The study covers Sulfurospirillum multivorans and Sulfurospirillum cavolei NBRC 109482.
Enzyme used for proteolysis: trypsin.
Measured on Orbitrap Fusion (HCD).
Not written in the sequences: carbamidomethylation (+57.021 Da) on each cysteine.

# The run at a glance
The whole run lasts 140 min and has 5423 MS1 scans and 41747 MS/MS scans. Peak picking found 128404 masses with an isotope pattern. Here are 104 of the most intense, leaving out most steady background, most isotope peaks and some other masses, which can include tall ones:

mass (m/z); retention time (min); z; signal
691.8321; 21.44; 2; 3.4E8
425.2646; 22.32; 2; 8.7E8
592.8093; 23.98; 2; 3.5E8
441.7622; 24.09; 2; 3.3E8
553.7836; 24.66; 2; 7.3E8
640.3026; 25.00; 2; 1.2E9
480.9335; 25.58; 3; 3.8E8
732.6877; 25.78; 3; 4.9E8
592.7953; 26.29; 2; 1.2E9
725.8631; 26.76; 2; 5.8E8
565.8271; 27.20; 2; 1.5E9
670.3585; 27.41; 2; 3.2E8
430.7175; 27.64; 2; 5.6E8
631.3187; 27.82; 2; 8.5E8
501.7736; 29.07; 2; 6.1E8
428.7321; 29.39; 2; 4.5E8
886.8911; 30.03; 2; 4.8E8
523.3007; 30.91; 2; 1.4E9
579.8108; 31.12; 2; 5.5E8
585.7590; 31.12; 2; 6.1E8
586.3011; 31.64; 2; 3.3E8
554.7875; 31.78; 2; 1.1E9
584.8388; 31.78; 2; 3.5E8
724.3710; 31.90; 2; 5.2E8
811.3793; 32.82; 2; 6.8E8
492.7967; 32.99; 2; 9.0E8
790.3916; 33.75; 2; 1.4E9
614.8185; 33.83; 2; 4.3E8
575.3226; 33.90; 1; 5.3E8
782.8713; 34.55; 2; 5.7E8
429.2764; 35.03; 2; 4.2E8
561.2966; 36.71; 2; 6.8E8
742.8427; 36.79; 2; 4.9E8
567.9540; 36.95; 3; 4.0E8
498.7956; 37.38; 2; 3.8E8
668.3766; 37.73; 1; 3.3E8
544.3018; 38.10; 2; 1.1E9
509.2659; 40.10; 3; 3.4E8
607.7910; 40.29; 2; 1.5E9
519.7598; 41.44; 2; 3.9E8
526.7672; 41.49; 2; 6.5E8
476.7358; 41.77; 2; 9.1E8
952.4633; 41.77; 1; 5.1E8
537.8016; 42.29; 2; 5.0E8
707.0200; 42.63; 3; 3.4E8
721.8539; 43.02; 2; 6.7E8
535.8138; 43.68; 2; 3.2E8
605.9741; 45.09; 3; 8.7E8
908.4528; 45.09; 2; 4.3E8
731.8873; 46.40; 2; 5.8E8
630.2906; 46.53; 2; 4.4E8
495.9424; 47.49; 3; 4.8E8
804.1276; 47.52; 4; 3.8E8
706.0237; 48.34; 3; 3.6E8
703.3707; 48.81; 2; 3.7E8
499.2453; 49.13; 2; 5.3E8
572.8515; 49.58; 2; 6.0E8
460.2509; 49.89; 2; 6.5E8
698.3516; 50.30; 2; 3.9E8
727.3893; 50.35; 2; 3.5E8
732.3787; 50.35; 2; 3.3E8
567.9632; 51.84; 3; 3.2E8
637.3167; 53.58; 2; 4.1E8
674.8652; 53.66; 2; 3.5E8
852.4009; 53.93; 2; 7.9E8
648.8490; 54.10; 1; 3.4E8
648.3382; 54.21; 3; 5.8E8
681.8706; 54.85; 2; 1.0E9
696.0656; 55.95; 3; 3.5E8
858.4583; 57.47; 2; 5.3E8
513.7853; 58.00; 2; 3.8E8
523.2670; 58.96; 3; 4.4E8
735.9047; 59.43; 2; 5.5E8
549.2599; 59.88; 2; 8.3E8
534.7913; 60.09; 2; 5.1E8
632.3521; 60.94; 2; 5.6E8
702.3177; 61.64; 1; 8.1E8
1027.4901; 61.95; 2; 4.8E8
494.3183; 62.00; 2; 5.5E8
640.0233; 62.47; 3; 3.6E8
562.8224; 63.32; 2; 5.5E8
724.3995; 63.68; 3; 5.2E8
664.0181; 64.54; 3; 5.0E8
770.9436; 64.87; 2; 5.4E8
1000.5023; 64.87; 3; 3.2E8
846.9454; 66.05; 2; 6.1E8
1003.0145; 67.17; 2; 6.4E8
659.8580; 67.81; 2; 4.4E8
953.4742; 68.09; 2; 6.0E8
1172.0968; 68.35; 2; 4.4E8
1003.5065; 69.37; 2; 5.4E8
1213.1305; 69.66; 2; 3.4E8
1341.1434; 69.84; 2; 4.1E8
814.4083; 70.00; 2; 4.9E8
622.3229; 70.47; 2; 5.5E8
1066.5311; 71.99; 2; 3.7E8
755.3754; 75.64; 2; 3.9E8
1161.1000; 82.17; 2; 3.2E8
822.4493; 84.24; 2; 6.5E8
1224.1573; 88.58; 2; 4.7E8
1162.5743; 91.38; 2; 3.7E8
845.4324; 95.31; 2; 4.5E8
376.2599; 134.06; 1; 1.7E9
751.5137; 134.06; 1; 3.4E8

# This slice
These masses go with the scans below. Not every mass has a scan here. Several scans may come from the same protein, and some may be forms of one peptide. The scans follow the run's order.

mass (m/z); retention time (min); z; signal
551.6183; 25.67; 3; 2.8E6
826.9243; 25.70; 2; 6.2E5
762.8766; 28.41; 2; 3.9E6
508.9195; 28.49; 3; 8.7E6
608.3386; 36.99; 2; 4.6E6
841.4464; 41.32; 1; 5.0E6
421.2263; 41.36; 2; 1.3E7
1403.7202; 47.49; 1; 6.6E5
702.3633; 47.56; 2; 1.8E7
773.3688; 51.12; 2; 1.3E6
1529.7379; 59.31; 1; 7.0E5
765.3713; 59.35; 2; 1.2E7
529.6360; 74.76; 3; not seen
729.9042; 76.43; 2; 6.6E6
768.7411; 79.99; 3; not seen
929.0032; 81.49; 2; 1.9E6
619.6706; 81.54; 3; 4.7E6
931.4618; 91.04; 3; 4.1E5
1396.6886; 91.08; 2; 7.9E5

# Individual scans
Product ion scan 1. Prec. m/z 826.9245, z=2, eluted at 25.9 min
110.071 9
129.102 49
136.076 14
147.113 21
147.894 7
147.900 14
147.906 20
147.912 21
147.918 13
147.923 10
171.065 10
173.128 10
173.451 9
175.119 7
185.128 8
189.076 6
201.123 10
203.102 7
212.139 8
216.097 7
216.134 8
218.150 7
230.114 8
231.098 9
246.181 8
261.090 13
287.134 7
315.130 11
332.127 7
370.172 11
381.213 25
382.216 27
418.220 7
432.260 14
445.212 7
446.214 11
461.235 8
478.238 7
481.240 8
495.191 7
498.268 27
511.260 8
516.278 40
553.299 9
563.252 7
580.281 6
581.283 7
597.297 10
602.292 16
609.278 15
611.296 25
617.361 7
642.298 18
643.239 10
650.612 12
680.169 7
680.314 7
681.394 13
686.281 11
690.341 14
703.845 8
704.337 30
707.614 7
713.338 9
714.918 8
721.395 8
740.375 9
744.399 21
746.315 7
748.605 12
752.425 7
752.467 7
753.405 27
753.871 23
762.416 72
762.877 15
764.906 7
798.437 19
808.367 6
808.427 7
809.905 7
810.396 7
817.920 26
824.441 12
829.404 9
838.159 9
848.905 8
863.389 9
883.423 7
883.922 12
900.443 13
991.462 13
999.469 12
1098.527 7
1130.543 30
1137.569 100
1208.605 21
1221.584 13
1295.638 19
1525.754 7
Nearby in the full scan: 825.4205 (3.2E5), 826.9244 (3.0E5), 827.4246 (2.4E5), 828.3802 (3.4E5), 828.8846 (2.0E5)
First choice: KTQSAPSEAPSHWVK, 99%
Explained peaks:
110.071 → immonium H
129.102 → y1-H2O
147.113 → y1
212.139 → b2-H2O
246.181 → y2
287.134 → int QSA
432.260 → y3
498.268 → b5-H2O
516.278 → b5
602.292 → b12-H2O(2+)
611.296 → b12(2+)
703.845 → y13-NH3(2+)
704.337 → b13(2+)
753.405 → y6
753.871 → b14(2+)
762.877 → y14(2+)
817.920 → precursor-H2O(2+)
824.441 → y7
829.404 → b8
883.423 → b9-NH3
900.443 → b9
1137.569 → y10
1208.605 → y11
1221.584 → b12
1295.638 → y12

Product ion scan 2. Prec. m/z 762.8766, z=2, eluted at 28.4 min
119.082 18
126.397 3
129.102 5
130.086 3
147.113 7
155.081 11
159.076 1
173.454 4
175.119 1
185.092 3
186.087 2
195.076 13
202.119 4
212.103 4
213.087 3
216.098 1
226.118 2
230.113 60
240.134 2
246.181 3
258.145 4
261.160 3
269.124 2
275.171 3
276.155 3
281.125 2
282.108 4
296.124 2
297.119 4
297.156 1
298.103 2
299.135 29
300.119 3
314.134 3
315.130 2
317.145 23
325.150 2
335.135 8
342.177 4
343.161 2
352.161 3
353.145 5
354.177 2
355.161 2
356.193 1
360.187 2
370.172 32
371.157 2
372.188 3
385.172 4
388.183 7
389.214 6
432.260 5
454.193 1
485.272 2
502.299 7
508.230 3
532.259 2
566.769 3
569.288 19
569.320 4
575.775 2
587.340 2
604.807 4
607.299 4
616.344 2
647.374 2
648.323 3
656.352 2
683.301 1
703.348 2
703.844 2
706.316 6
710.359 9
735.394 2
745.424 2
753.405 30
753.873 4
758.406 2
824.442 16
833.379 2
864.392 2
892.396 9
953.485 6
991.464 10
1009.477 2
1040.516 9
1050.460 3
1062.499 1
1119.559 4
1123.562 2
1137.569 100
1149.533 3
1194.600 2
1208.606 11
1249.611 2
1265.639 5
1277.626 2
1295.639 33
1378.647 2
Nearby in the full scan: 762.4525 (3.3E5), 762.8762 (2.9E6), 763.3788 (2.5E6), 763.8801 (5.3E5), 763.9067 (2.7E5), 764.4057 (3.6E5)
Compared with scan 1, this peptide measures about 128.10 Da lighter. Shared peaks include scan 1's y1, y2, y3, y6, y7, y10, y11 and y12. Shifted by that mass: that scan's b5 to 388.183 (b4 here).
First choice: TQSAPSEAPSHWVK, 99%
Explained peaks:
129.102 → y1-H2O
130.086 → y1-NH3
147.113 → y1
159.076 → int SA
185.092 → int PS
202.119 → a2
212.103 → b2-H2O
213.087 → b2-NH3
216.098 → int QS
230.113 → b2
246.181 → y2
296.124 → int PSE-H2O
299.135 → b3-H2O
300.119 → b3-NH3
314.134 → int PSE
317.145 → b3
343.161 → int SAPS
360.187 → a4
370.172 → b4-H2O
371.157 → b4-NH3
385.172 → int APSE
388.183 → b4
432.260 → y3
508.230 → int PSHW
569.288 → y10(2+)
569.320 → y4
604.807 → y11(2+)
607.299 → int PSHWV
648.323 → y12(2+)
656.352 → y5
683.301 → b7-H2O
703.348 → y13-H2O(2+)
703.844 → y13-NH3(2+)
735.394 → y6-H2O
753.405 → y6
753.873 → precursor-H2O(2+)
824.442 → y7
953.485 → y8
1040.516 → y9
1119.559 → y10-H2O
1137.569 → y10
1208.606 → y11
1277.626 → y12-H2O
1295.639 → y12
1378.647 → b13

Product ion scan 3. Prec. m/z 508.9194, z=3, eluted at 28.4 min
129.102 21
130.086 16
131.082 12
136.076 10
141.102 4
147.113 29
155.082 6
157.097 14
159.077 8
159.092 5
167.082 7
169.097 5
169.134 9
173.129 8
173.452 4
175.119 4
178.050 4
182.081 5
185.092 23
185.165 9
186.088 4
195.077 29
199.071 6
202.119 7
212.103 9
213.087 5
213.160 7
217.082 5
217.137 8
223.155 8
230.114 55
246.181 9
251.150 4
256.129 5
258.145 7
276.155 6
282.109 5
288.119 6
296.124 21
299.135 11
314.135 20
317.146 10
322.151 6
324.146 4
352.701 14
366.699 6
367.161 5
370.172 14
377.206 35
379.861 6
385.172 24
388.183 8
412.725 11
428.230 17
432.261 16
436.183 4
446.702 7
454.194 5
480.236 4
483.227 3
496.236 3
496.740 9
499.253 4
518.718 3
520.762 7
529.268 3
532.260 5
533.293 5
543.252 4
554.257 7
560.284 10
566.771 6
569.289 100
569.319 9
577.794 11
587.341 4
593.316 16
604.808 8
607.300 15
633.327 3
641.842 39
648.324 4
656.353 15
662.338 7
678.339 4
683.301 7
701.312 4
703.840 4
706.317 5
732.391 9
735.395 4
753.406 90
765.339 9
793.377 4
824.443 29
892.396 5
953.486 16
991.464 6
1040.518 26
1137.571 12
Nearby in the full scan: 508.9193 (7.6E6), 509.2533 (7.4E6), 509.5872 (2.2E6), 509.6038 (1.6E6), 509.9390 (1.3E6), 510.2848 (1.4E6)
The same neutral mass as scan 2, in a different charge state and at about the same time. Shared peaks include that scan's y6, y7, y8, y9, y10, y10(2+), y11(2+) and y12(2+).
First choice: TQSAPSEAPSHWVK, 99%
Explained peaks:
129.102 → y1-H2O
130.086 → y1-NH3
131.082 → int SA-CO
141.102 → int AP-CO
147.113 → y1
157.097 → int PS-CO
159.077 → int SA
159.092 → immonium W
167.082 → int PS-H2O
169.097 → int AP
185.092 → int PS
199.071 → int SE-H2O
202.119 → a2
212.103 → b2-H2O
213.087 → b2-NH3
217.082 → int SE
230.114 → b2
246.181 → y2
256.129 → int SAP
288.119 → int SEA
296.124 → int PSE-H2O
299.135 → b3-H2O
314.135 → int PSE
317.146 → b3
322.151 → int PSH
324.146 → int HW
370.172 → b4-H2O
377.206 → y6(2+)
385.172 → int APSE
388.183 → b4
412.725 → y7(2+)
432.261 → y3
520.762 → y9(2+)
554.257 → b6-H2O
560.284 → y10-H2O(2+)
569.289 → y10(2+)
569.319 → y4
604.808 → y11(2+)
607.300 → int PSHWV
648.324 → y12(2+)
656.353 → y5
683.301 → b7-H2O
701.312 → b7
703.840 → y13-NH3(2+)
735.395 → y6-H2O
753.406 → y6
824.443 → y7
953.486 → y8
1040.518 → y9
1137.571 → y10

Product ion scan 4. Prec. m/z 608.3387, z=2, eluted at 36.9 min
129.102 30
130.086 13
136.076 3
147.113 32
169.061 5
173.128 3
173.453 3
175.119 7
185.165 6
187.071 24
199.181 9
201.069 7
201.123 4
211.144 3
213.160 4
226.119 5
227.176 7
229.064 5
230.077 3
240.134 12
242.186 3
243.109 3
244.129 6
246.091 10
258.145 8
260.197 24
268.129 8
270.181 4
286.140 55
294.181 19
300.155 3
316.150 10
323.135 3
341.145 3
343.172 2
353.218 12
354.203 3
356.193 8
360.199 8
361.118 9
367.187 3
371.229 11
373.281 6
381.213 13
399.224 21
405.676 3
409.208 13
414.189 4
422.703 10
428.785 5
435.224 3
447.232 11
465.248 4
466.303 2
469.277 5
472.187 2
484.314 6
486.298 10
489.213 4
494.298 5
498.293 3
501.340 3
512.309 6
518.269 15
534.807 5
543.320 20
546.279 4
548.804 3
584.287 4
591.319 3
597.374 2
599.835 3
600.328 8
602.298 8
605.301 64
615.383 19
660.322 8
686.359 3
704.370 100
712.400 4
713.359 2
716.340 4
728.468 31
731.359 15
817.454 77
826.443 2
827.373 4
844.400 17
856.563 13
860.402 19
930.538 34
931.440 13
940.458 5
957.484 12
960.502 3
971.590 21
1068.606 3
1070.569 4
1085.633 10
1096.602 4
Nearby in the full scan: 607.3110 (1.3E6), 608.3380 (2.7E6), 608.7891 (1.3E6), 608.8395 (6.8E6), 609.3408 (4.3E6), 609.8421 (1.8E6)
First choice: EGVIIVSASGGAR, 99%
Explained peaks:
169.061 → b2-H2O
175.119 → y1
185.165 → int VI-CO
187.071 → b2
199.181 → int II-CO
213.160 → int VI
227.176 → int II
258.145 → a3
268.129 → b3-H2O
270.181 → int GVI
286.140 → b3
343.172 → y4-NH3
360.199 → y4
371.229 → a4
381.213 → b4-H2O
399.224 → b4
447.232 → y5
484.314 → a5
494.298 → b5-H2O
512.309 → b5
518.269 → y6
534.807 → y12-H2O(2+)
605.301 → y7
686.359 → y8-H2O
704.370 → y8
817.454 → y9
930.538 → y10
Probable second peptide in the scan: GDLAEANWNAR/2 at m/z 608.79, with y4 546.279, y5 660.322, y6 731.359, y7 860.402, y8 931.440

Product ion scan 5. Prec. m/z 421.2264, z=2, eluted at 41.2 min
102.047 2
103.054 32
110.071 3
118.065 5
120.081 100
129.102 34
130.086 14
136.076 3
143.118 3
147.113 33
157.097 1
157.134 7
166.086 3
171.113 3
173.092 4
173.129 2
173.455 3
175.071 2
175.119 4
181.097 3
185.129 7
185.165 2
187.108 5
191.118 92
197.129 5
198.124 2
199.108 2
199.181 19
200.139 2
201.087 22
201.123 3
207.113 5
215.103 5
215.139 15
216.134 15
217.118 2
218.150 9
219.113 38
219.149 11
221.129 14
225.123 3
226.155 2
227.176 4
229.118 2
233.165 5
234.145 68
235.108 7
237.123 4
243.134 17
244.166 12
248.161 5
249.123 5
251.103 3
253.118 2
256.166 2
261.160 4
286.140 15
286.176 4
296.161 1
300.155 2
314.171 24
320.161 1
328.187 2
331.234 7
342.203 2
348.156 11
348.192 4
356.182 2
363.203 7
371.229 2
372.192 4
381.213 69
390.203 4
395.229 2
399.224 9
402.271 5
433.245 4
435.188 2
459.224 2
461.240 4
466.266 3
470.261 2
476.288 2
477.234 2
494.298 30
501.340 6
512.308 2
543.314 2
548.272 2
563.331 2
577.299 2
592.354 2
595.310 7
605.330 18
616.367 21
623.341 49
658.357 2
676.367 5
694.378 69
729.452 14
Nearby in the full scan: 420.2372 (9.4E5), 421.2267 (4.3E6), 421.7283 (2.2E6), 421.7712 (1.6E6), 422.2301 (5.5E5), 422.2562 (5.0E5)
First choice: FAEIFSK, 99%
Explained peaks:
120.081 → immonium F
129.102 → y1-H2O
130.086 → y1-NH3
147.113 → y1
173.092 → int AE-CO
191.118 → a2
201.087 → int AE
207.113 → int FS-CO
215.139 → int EI-CO
216.134 → y2-H2O
217.118 → y2-NH3
219.113 → b2
225.123 → int EI-H2O
233.165 → int IF-CO
234.145 → y2
235.108 → int FS
243.134 → int EI
261.160 → int IF
296.161 → int AEI-H2O
314.171 → int AEI
320.161 → a3
348.156 → b3
348.192 → int IFS
363.203 → y3-H2O
372.192 → int EIF-H2O
381.213 → y3
390.203 → int EIF
433.245 → a4
461.240 → b4
476.288 → y4-H2O
477.234 → int EIFS
494.298 → y4
605.330 → y5-H2O
623.341 → y5
676.367 → y6-H2O
694.378 → y6
Probable second peptide in the scan: ILDVALAK/2 at m/z 421.77, with y2 218.150, b2 227.176, y3 331.234, b3 342.203, y4 402.271, y5 501.340, b5 512.308, y6 616.367, y7 729.452

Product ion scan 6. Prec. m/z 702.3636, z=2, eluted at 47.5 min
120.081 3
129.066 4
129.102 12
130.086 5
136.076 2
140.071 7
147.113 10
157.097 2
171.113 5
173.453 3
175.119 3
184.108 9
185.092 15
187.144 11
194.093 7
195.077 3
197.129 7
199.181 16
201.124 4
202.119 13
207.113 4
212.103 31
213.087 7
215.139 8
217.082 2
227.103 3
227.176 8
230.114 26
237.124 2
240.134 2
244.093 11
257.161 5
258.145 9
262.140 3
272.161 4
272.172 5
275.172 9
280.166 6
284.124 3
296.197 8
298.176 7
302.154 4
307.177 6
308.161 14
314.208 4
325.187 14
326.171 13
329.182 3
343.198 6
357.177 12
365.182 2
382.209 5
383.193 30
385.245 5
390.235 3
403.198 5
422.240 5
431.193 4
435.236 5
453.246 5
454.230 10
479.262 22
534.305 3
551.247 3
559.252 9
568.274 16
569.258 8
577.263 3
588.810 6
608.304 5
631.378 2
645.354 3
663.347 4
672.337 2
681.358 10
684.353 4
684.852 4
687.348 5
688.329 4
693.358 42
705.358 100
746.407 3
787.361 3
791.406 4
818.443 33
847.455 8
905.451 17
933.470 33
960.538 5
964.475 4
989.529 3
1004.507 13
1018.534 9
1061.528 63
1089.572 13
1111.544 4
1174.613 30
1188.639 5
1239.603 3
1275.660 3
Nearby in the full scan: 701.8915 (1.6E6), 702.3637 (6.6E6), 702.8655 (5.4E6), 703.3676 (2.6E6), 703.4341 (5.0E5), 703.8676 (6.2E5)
First choice: QTIGADLPEGFQK, 99%
Explained peaks:
120.081 → immonium F
129.066 → int GA
129.102 → y1-H2O
130.086 → y1-NH3
147.113 → y1
171.113 → int IG
187.144 → int TI-CO
197.129 → int TI-H2O
202.119 → a2
212.103 → b2-H2O
213.087 → b2-NH3
215.139 → int TI
227.103 → int PE
230.114 → b2
244.093 → int GAD
257.161 → y2-H2O
258.145 → y2-NH3
272.161 → int TIG
275.172 → y2
284.124 → int PEG
325.187 → b3-H2O
326.171 → b3-NH3
343.198 → b3
357.177 → int IGAD
382.209 → b4-H2O
383.193 → b4-NH3
422.240 → y3
431.193 → int PEGF
453.246 → b5-H2O
454.230 → b5-NH3
479.262 → y4
559.252 → int PEGFQ
568.274 → b6-H2O
569.258 → b6-NH3
608.304 → y5
681.358 → b7-H2O
687.348 → y6-H2O
688.329 → y6-NH3
693.358 → precursor-H2O(2+)
705.358 → y6
818.443 → y7
933.470 → y8
964.475 → b10-H2O
1004.507 → y9
1061.528 → y10
1111.544 → b11-H2O
1174.613 → y11
1239.603 → b12-H2O
1275.660 → y12
Probable second peptide in the scan: LLSELTDQLKDK/2 at m/z 701.89, with b2 227.176, y2 262.140, b3 314.208, y3 390.235, y5 631.378, y6 746.407, y7 847.455, y8 960.538

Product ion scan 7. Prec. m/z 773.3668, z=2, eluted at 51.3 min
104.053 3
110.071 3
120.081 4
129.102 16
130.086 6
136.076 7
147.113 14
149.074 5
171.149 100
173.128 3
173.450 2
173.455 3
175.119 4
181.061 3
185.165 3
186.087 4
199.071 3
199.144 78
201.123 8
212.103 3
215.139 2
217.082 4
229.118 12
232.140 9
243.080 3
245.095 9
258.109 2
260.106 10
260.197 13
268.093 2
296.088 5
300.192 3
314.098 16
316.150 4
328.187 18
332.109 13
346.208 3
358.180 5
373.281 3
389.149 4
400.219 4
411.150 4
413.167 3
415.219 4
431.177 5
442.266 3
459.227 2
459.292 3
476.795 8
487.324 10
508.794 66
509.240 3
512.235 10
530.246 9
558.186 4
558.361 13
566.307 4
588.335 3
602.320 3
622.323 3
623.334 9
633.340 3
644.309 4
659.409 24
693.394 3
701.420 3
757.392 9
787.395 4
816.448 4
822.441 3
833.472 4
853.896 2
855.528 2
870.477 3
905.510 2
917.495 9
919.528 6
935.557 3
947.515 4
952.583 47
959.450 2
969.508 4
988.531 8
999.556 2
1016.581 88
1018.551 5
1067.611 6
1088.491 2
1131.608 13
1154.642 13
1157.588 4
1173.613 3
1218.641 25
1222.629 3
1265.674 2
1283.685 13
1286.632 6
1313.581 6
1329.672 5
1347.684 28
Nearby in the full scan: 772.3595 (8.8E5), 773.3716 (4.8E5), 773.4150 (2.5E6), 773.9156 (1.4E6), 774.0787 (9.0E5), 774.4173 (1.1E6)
First choice: MQESTFSLLQM(ox)SK, 90%
Explained peaks:
104.053 → immonium M
120.081 → immonium F
129.102 → y1-H2O
130.086 → y1-NH3
147.113 → y1
243.080 → b2-NH3
260.106 → b2
389.149 → b3
509.240 → y4
622.323 → y5
822.441 → y7
905.510 → y8-CH4SO
969.508 → y8
1157.588 → y10
1222.629 → y11-CH4SO
1286.632 → y11
Probable second peptide in the scan: VVESDPM(ox)LTANILK/2 at m/z 773.41, with b2 199.144, y2 260.197, b3 328.187, y3 373.281, b4 415.219, y4 487.324, b5 530.246, y5 558.361, y6 659.409, y8 919.528, y9 1016.581, y10 1131.608, y11 1218.641, y12 1347.684

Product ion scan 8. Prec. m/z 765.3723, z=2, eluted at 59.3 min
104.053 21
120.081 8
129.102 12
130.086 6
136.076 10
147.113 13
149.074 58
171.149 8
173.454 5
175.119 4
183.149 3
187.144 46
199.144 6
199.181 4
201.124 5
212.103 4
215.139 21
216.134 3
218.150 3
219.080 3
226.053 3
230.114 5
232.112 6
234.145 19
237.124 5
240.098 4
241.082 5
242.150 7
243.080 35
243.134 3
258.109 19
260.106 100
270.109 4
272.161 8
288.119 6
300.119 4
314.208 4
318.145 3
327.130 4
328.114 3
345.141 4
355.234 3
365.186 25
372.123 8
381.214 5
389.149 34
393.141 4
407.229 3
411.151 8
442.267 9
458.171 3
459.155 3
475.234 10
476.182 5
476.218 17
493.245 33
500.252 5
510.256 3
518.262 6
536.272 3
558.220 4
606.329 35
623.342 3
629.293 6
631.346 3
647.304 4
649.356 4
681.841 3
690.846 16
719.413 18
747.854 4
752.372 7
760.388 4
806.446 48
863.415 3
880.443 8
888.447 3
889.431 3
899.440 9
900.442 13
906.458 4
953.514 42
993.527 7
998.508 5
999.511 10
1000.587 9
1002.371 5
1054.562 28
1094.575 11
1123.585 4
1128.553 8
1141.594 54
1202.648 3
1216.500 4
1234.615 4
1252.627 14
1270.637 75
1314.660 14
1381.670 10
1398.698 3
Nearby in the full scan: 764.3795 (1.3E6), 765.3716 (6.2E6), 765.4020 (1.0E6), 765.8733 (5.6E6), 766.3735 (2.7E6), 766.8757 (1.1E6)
Compared with scan 7, this peptide measures about 15.99 Da lighter. Shared peaks include that scan's b2, b3 and y1. Shifted by that mass: scan 7's y4 to 493.245, y5 to 606.329, y7 to 806.446, y8 to 953.514, y10 to 1141.594.
First choice: MQESTFSLLQMSK, 99%
Explained peaks:
104.053 → immonium M
120.081 → immonium F
129.102 → y1-H2O
130.086 → y1-NH3
147.113 → y1
201.124 → int SL
216.134 → y2-H2O
219.080 → int MS
230.114 → int QE-CO
232.112 → a2
234.145 → y2
240.098 → int QE-H2O
242.150 → int LQ
243.080 → b2-NH3
258.109 → int QE
260.106 → b2
314.208 → int SLL
327.130 → int QES-H2O
345.141 → int QES
355.234 → int LLQ
365.186 → y3
372.123 → b3-NH3
389.149 → b3
442.267 → int SLLQ
458.171 → b4-H2O
459.155 → b4-NH3
475.234 → y4-H2O
476.182 → b4
476.218 → y4-NH3
493.245 → y4
606.329 → y5
690.846 → y12-H2O(2+)
719.413 → y6
806.446 → y7
953.514 → y8
1054.562 → y9
1123.585 → y10-H2O
1141.594 → y10
1252.627 → y11-H2O
1270.637 → y11
1381.670 → y12-NH3
1398.698 → y12
Probable second peptide in the scan: TLGYTIQELEYAK/2 at m/z 764.90, with b2 215.139, y2 218.150, b3 272.161, y3 381.214, y4 510.256, b5 536.272, y5 623.342, b6 649.356, y7 880.443, b8 906.458, y8 993.527, y9 1094.575, y11 1314.660

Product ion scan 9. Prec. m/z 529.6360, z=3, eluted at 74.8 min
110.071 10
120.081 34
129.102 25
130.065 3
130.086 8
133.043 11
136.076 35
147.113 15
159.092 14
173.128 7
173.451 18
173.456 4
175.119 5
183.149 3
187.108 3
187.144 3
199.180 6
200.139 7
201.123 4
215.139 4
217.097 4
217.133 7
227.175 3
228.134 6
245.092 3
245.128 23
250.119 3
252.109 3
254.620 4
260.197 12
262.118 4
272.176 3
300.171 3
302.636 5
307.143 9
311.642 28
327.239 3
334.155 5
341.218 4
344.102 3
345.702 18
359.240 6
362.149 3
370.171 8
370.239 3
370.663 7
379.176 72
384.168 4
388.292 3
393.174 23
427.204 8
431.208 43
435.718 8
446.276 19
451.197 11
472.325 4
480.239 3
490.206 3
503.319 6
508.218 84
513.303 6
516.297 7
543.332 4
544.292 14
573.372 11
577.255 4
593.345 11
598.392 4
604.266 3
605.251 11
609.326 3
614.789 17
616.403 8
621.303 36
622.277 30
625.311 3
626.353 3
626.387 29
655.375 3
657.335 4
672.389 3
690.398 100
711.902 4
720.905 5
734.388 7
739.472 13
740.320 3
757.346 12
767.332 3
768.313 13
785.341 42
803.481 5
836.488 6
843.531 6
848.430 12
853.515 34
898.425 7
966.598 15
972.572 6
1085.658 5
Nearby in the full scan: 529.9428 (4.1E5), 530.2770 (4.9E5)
First choice: KVVADLLNLLGGSCK, 99%
Explained peaks:
129.102 → y1-H2O
130.086 → y1-NH3
133.043 → immonium C(cam)
147.113 → y1
217.097 → y4-H2O(2+)
228.134 → int LGG
307.143 → y2
327.239 → b3
341.218 → int LLN
370.239 → b7(2+)
451.197 → y4
490.206 → y5-H2O
508.218 → y5
513.303 → b5
598.392 → a6
621.303 → y6
626.387 → b6
734.388 → y7
739.472 → b7
836.488 → b8-NH3
848.430 → y8
853.515 → b8
966.598 → b9
Probable second peptide in the scan: CPLHNYIPFWLK/3 at m/z 529.94, with y2 260.197, y3 446.276, y4 593.345, b5 622.277, y5 690.398, b6 785.341, y6 803.481, b7 898.425

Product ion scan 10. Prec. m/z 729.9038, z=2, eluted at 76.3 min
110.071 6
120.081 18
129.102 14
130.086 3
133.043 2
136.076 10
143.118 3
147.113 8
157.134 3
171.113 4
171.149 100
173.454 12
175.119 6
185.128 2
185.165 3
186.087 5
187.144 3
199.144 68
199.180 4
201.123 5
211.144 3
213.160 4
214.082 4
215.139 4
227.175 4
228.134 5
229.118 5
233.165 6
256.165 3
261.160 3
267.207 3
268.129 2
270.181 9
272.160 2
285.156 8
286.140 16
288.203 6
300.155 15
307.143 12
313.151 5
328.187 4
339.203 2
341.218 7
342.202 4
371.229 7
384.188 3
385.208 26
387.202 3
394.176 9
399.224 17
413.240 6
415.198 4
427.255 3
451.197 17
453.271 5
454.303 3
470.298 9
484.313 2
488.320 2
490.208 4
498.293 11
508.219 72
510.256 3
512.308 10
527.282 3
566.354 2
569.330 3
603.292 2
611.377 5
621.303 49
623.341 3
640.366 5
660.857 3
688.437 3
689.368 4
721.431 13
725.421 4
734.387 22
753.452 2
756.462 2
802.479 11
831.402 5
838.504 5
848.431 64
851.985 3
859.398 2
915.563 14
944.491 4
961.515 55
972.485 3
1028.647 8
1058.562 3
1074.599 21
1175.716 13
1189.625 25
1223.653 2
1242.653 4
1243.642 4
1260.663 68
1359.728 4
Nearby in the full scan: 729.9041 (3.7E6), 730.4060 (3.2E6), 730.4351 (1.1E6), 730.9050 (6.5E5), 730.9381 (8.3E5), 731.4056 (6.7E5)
Compared with scan 9, this peptide measures about 128.09 Da lighter. Recurring here: scan 9's y1, y2, y4, y5, y6, y7 and y8. Moved by the same mass: scan 9's b3 to 199.144 (b2 here), b5 to 385.208 (b4 here), b6 to 498.293 (b5 here), b7 to 611.377 (b6 here), b8 to 725.421 (b7 here).
First choice: VVADLLNLLGGSCK, 99%
Explained peaks:
129.102 → y1-H2O
130.086 → y1-NH3
133.043 → immonium C(cam)
143.118 → int VA-CO
147.113 → y1
171.113 → int VA
171.149 → a2
199.144 → b2
199.180 → int LL-CO
201.123 → int DL-CO
227.175 → int LL
228.134 → int LN
229.118 → int DL
270.181 → b3
286.140 → int VAD
300.155 → int ADL
307.143 → y2
341.218 → int LLN
342.202 → int DLL
385.208 → b4
394.176 → y3
399.224 → int VADL
413.240 → int ADLL
451.197 → y4
454.303 → int LLNL
470.298 → a5
490.208 → y5-H2O
498.293 → b5
508.219 → y5
603.292 → y6-H2O
611.377 → b6
621.303 → y6
725.421 → b7
734.387 → y7
831.402 → y8-NH3
838.504 → b8
848.431 → y8
944.491 → y9-NH3
961.515 → y9
1074.599 → y10
1189.625 → y11
1242.653 → y12-H2O
1243.642 → y12-NH3
1260.663 → y12
1359.728 → y13

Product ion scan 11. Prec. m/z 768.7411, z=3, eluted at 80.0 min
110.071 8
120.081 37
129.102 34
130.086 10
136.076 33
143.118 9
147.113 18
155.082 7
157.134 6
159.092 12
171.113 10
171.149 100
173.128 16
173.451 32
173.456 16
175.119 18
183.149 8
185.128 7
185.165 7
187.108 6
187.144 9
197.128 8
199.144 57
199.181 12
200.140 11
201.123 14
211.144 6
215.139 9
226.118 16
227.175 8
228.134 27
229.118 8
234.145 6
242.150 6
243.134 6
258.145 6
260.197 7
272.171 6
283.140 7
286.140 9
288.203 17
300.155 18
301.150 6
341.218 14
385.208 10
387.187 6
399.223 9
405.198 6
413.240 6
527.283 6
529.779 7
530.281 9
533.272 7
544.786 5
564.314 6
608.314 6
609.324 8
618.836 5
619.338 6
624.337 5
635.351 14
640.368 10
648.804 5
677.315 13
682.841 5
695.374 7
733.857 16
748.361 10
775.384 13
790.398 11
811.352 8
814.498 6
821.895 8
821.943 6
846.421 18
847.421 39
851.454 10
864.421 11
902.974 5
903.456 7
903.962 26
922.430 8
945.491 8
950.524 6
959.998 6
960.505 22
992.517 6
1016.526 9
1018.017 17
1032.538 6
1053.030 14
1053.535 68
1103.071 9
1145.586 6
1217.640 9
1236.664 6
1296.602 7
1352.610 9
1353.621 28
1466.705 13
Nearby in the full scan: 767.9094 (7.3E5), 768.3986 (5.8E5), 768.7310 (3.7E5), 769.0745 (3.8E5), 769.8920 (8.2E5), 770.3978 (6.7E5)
Against scan 10, this peptide measures about 845.41 Da heavier. Shared peaks include scan 10's b2 and b4. Shifted by that mass: scan 10's y1 to 992.517 (y8 here), y4 to 1296.602 (y11 here), y5 to 1353.621 (y12 here), y6 to 1466.705 (y13 here).
First choice: VVADLLNLLGGSCKNDAFELR, 99%
Explained peaks:
120.081 → immonium F
143.118 → int VA-CO
171.113 → int VA
171.149 → a2
175.119 → y1
199.144 → b2
199.181 → int LL-CO
200.140 → int LN-CO
201.123 → int DL-CO
215.139 → int EL-CO
227.175 → int LL
228.134 → int LN
229.118 → int DL
243.134 → int EL
286.140 → int VAD
288.203 → y2
300.155 → int ADL
341.218 → int LLN
385.208 → b4
399.223 → int VADL
413.240 → int ADLL
564.314 → y4
635.351 → y5
648.804 → y11(2+)
677.315 → y12(2+)
733.857 → y13(2+)
790.398 → y14(2+)
847.421 → y15(2+)
864.421 → y7
903.962 → y16(2+)
960.505 → y17(2+)
992.517 → y8
1018.017 → y18(2+)
1053.535 → y19(2+)
1103.071 → y20(2+)
1296.602 → y11
1353.621 → y12
1466.705 → y13

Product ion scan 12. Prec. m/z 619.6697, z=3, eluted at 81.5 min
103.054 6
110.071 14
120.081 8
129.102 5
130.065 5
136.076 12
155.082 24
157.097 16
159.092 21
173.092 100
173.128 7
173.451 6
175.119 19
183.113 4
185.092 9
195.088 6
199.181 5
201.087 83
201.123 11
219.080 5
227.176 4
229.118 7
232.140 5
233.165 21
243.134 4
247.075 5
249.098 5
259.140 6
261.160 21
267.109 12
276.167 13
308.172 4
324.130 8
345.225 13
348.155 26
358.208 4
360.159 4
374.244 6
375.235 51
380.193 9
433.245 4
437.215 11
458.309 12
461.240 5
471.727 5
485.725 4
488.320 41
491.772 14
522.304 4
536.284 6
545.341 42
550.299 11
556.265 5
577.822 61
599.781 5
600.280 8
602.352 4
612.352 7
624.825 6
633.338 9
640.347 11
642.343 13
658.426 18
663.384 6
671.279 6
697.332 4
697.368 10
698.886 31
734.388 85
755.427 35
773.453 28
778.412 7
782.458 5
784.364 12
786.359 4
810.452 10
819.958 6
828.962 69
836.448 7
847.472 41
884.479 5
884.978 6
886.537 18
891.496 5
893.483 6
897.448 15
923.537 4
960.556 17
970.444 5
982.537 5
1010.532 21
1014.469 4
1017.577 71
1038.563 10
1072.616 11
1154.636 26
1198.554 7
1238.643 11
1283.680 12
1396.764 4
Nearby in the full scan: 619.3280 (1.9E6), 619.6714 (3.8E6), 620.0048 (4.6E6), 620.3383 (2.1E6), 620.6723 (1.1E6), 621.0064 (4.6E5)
First choice: AEFLLEHGLIDMIVTR, 99%
Explained peaks:
110.071 → immonium H
120.081 → immonium F
173.092 → a2
173.128 → int VT-CO
175.119 → y1
183.113 → int VT-H2O
195.088 → int HG
199.181 → int LL-CO
201.087 → b2
201.123 → int VT
219.080 → int DM-CO
227.176 → int LL
229.118 → int ID
233.165 → int FL-CO
243.134 → int LE
247.075 → int DM
249.098 → int EH-H2O
259.140 → y2-NH3
261.160 → int FL
267.109 → int EH
276.167 → y2
308.172 → int HGL
324.130 → int EHG
348.155 → b3
358.208 → y3-NH3
360.159 → int IDM
374.244 → int FLL
375.235 → y3
380.193 → int LEH
433.245 → a4
437.215 → int LEHG
461.240 → b4
488.320 → y4
577.822 → y10(2+)
633.338 → y11-H2O(2+)
642.343 → y11(2+)
698.886 → y12(2+)
734.388 → y6
755.427 → y13(2+)
819.958 → y14-H2O(2+)
828.962 → y14(2+)
847.472 → y7
884.479 → y15-H2O(2+)
884.978 → y15-NH3(2+)
893.483 → y15(2+)
897.448 → b8
960.556 → y8
982.537 → a9
1010.532 → b9
1017.577 → y9
1154.636 → y10
1238.643 → b11
1283.680 → y11
1396.764 → y12

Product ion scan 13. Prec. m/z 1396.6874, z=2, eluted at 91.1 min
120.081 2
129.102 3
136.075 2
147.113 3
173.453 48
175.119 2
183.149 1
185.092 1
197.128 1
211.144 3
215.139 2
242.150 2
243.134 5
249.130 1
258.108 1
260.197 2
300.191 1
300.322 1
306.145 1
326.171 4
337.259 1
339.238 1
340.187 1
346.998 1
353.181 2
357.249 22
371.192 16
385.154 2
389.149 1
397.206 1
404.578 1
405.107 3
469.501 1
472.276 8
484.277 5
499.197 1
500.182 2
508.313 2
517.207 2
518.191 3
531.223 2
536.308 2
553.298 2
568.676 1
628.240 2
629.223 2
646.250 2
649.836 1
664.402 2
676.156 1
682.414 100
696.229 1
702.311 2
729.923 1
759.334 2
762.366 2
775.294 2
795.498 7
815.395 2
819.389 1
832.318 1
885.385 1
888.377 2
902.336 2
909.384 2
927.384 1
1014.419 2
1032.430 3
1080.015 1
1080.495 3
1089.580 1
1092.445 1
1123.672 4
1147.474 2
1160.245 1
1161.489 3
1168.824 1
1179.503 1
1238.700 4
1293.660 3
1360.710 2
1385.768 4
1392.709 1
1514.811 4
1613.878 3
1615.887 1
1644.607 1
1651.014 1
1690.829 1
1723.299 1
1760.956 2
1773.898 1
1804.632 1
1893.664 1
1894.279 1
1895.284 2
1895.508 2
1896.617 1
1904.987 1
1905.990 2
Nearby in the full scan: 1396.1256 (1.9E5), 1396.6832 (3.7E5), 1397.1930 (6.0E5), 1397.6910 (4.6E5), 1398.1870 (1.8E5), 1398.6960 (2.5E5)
First choice: IEQLCDEGSFVEFDTNLIPIDPLK, 99%
Explained peaks:
120.081 → immonium F
129.102 → y1-H2O
147.113 → y1
183.149 → int IP-CO
211.144 → int IP
215.139 → a2
242.150 → int QL
243.134 → b2
258.108 → int EQ
260.197 → y2
326.171 → int PID
339.238 → y3-H2O
353.181 → b3-H2O
357.249 → y3
371.192 → b3
389.149 → int LCD
405.107 → int CDE
472.276 → y4
484.277 → b4
517.207 → int QLCD
518.191 → int LCDE
531.223 → int EQLC
536.308 → int PIDPL
664.402 → y6-H2O
682.414 → y6
759.334 → b6
795.498 → y7
888.377 → b7
927.384 → b8-H2O
1014.419 → b9-H2O
1032.430 → b9
1123.672 → y10
1161.489 → b10-H2O
1179.503 → b10
1238.700 → y11
1385.768 → y12
1514.811 → y13
1613.878 → y14
1760.956 → y15
1904.987 → y17
1905.990 → y17 isotope

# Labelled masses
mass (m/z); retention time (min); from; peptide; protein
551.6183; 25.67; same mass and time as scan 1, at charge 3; KTQSAPSEAPSHWVK; accD
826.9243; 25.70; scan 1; KTQSAPSEAPSHWVK; accD
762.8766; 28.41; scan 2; TQSAPSEAPSHWVK; accD
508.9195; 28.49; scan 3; TQSAPSEAPSHWVK; accD
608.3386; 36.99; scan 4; EGVIIVSASGGAR; accD
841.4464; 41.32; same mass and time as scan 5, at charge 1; FAEIFSK; accD
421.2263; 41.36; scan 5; FAEIFSK; accD
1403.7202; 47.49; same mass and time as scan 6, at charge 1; QTIGADLPEGFQK; accD
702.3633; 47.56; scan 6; QTIGADLPEGFQK; accD
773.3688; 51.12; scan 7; MQESTFSLLQM(ox)SK; accD
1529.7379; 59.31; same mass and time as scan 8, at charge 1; MQESTFSLLQMSK; accD
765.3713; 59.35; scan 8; MQESTFSLLQMSK; accD
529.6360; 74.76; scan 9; KVVADLLNLLGGSCK; accD
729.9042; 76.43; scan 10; VVADLLNLLGGSCK; accD
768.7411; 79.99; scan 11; VVADLLNLLGGSCKNDAFELR; accD
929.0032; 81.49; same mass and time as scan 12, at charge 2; AEFLLEHGLIDMIVTR; accD
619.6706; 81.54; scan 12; AEFLLEHGLIDMIVTR; accD
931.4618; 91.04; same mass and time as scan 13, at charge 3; IEQLCDEGSFVEFDTNLIPIDPLK; accD
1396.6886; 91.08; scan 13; IEQLCDEGSFVEFDTNLIPIDPLK; accD

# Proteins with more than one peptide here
- Scans 1, 2, 3, 4, 5, 6, 7, 8, 9, 10, 11, 12 and 13: 11 peptides of Acetyl-coenzyme A carboxylase carboxyl transferase subunit beta (accD, A0AA86DXF4). These scans cover residues 3-9, 12-26, 61-84, 154-179, 235-263 and 268-289 of its 292 residues.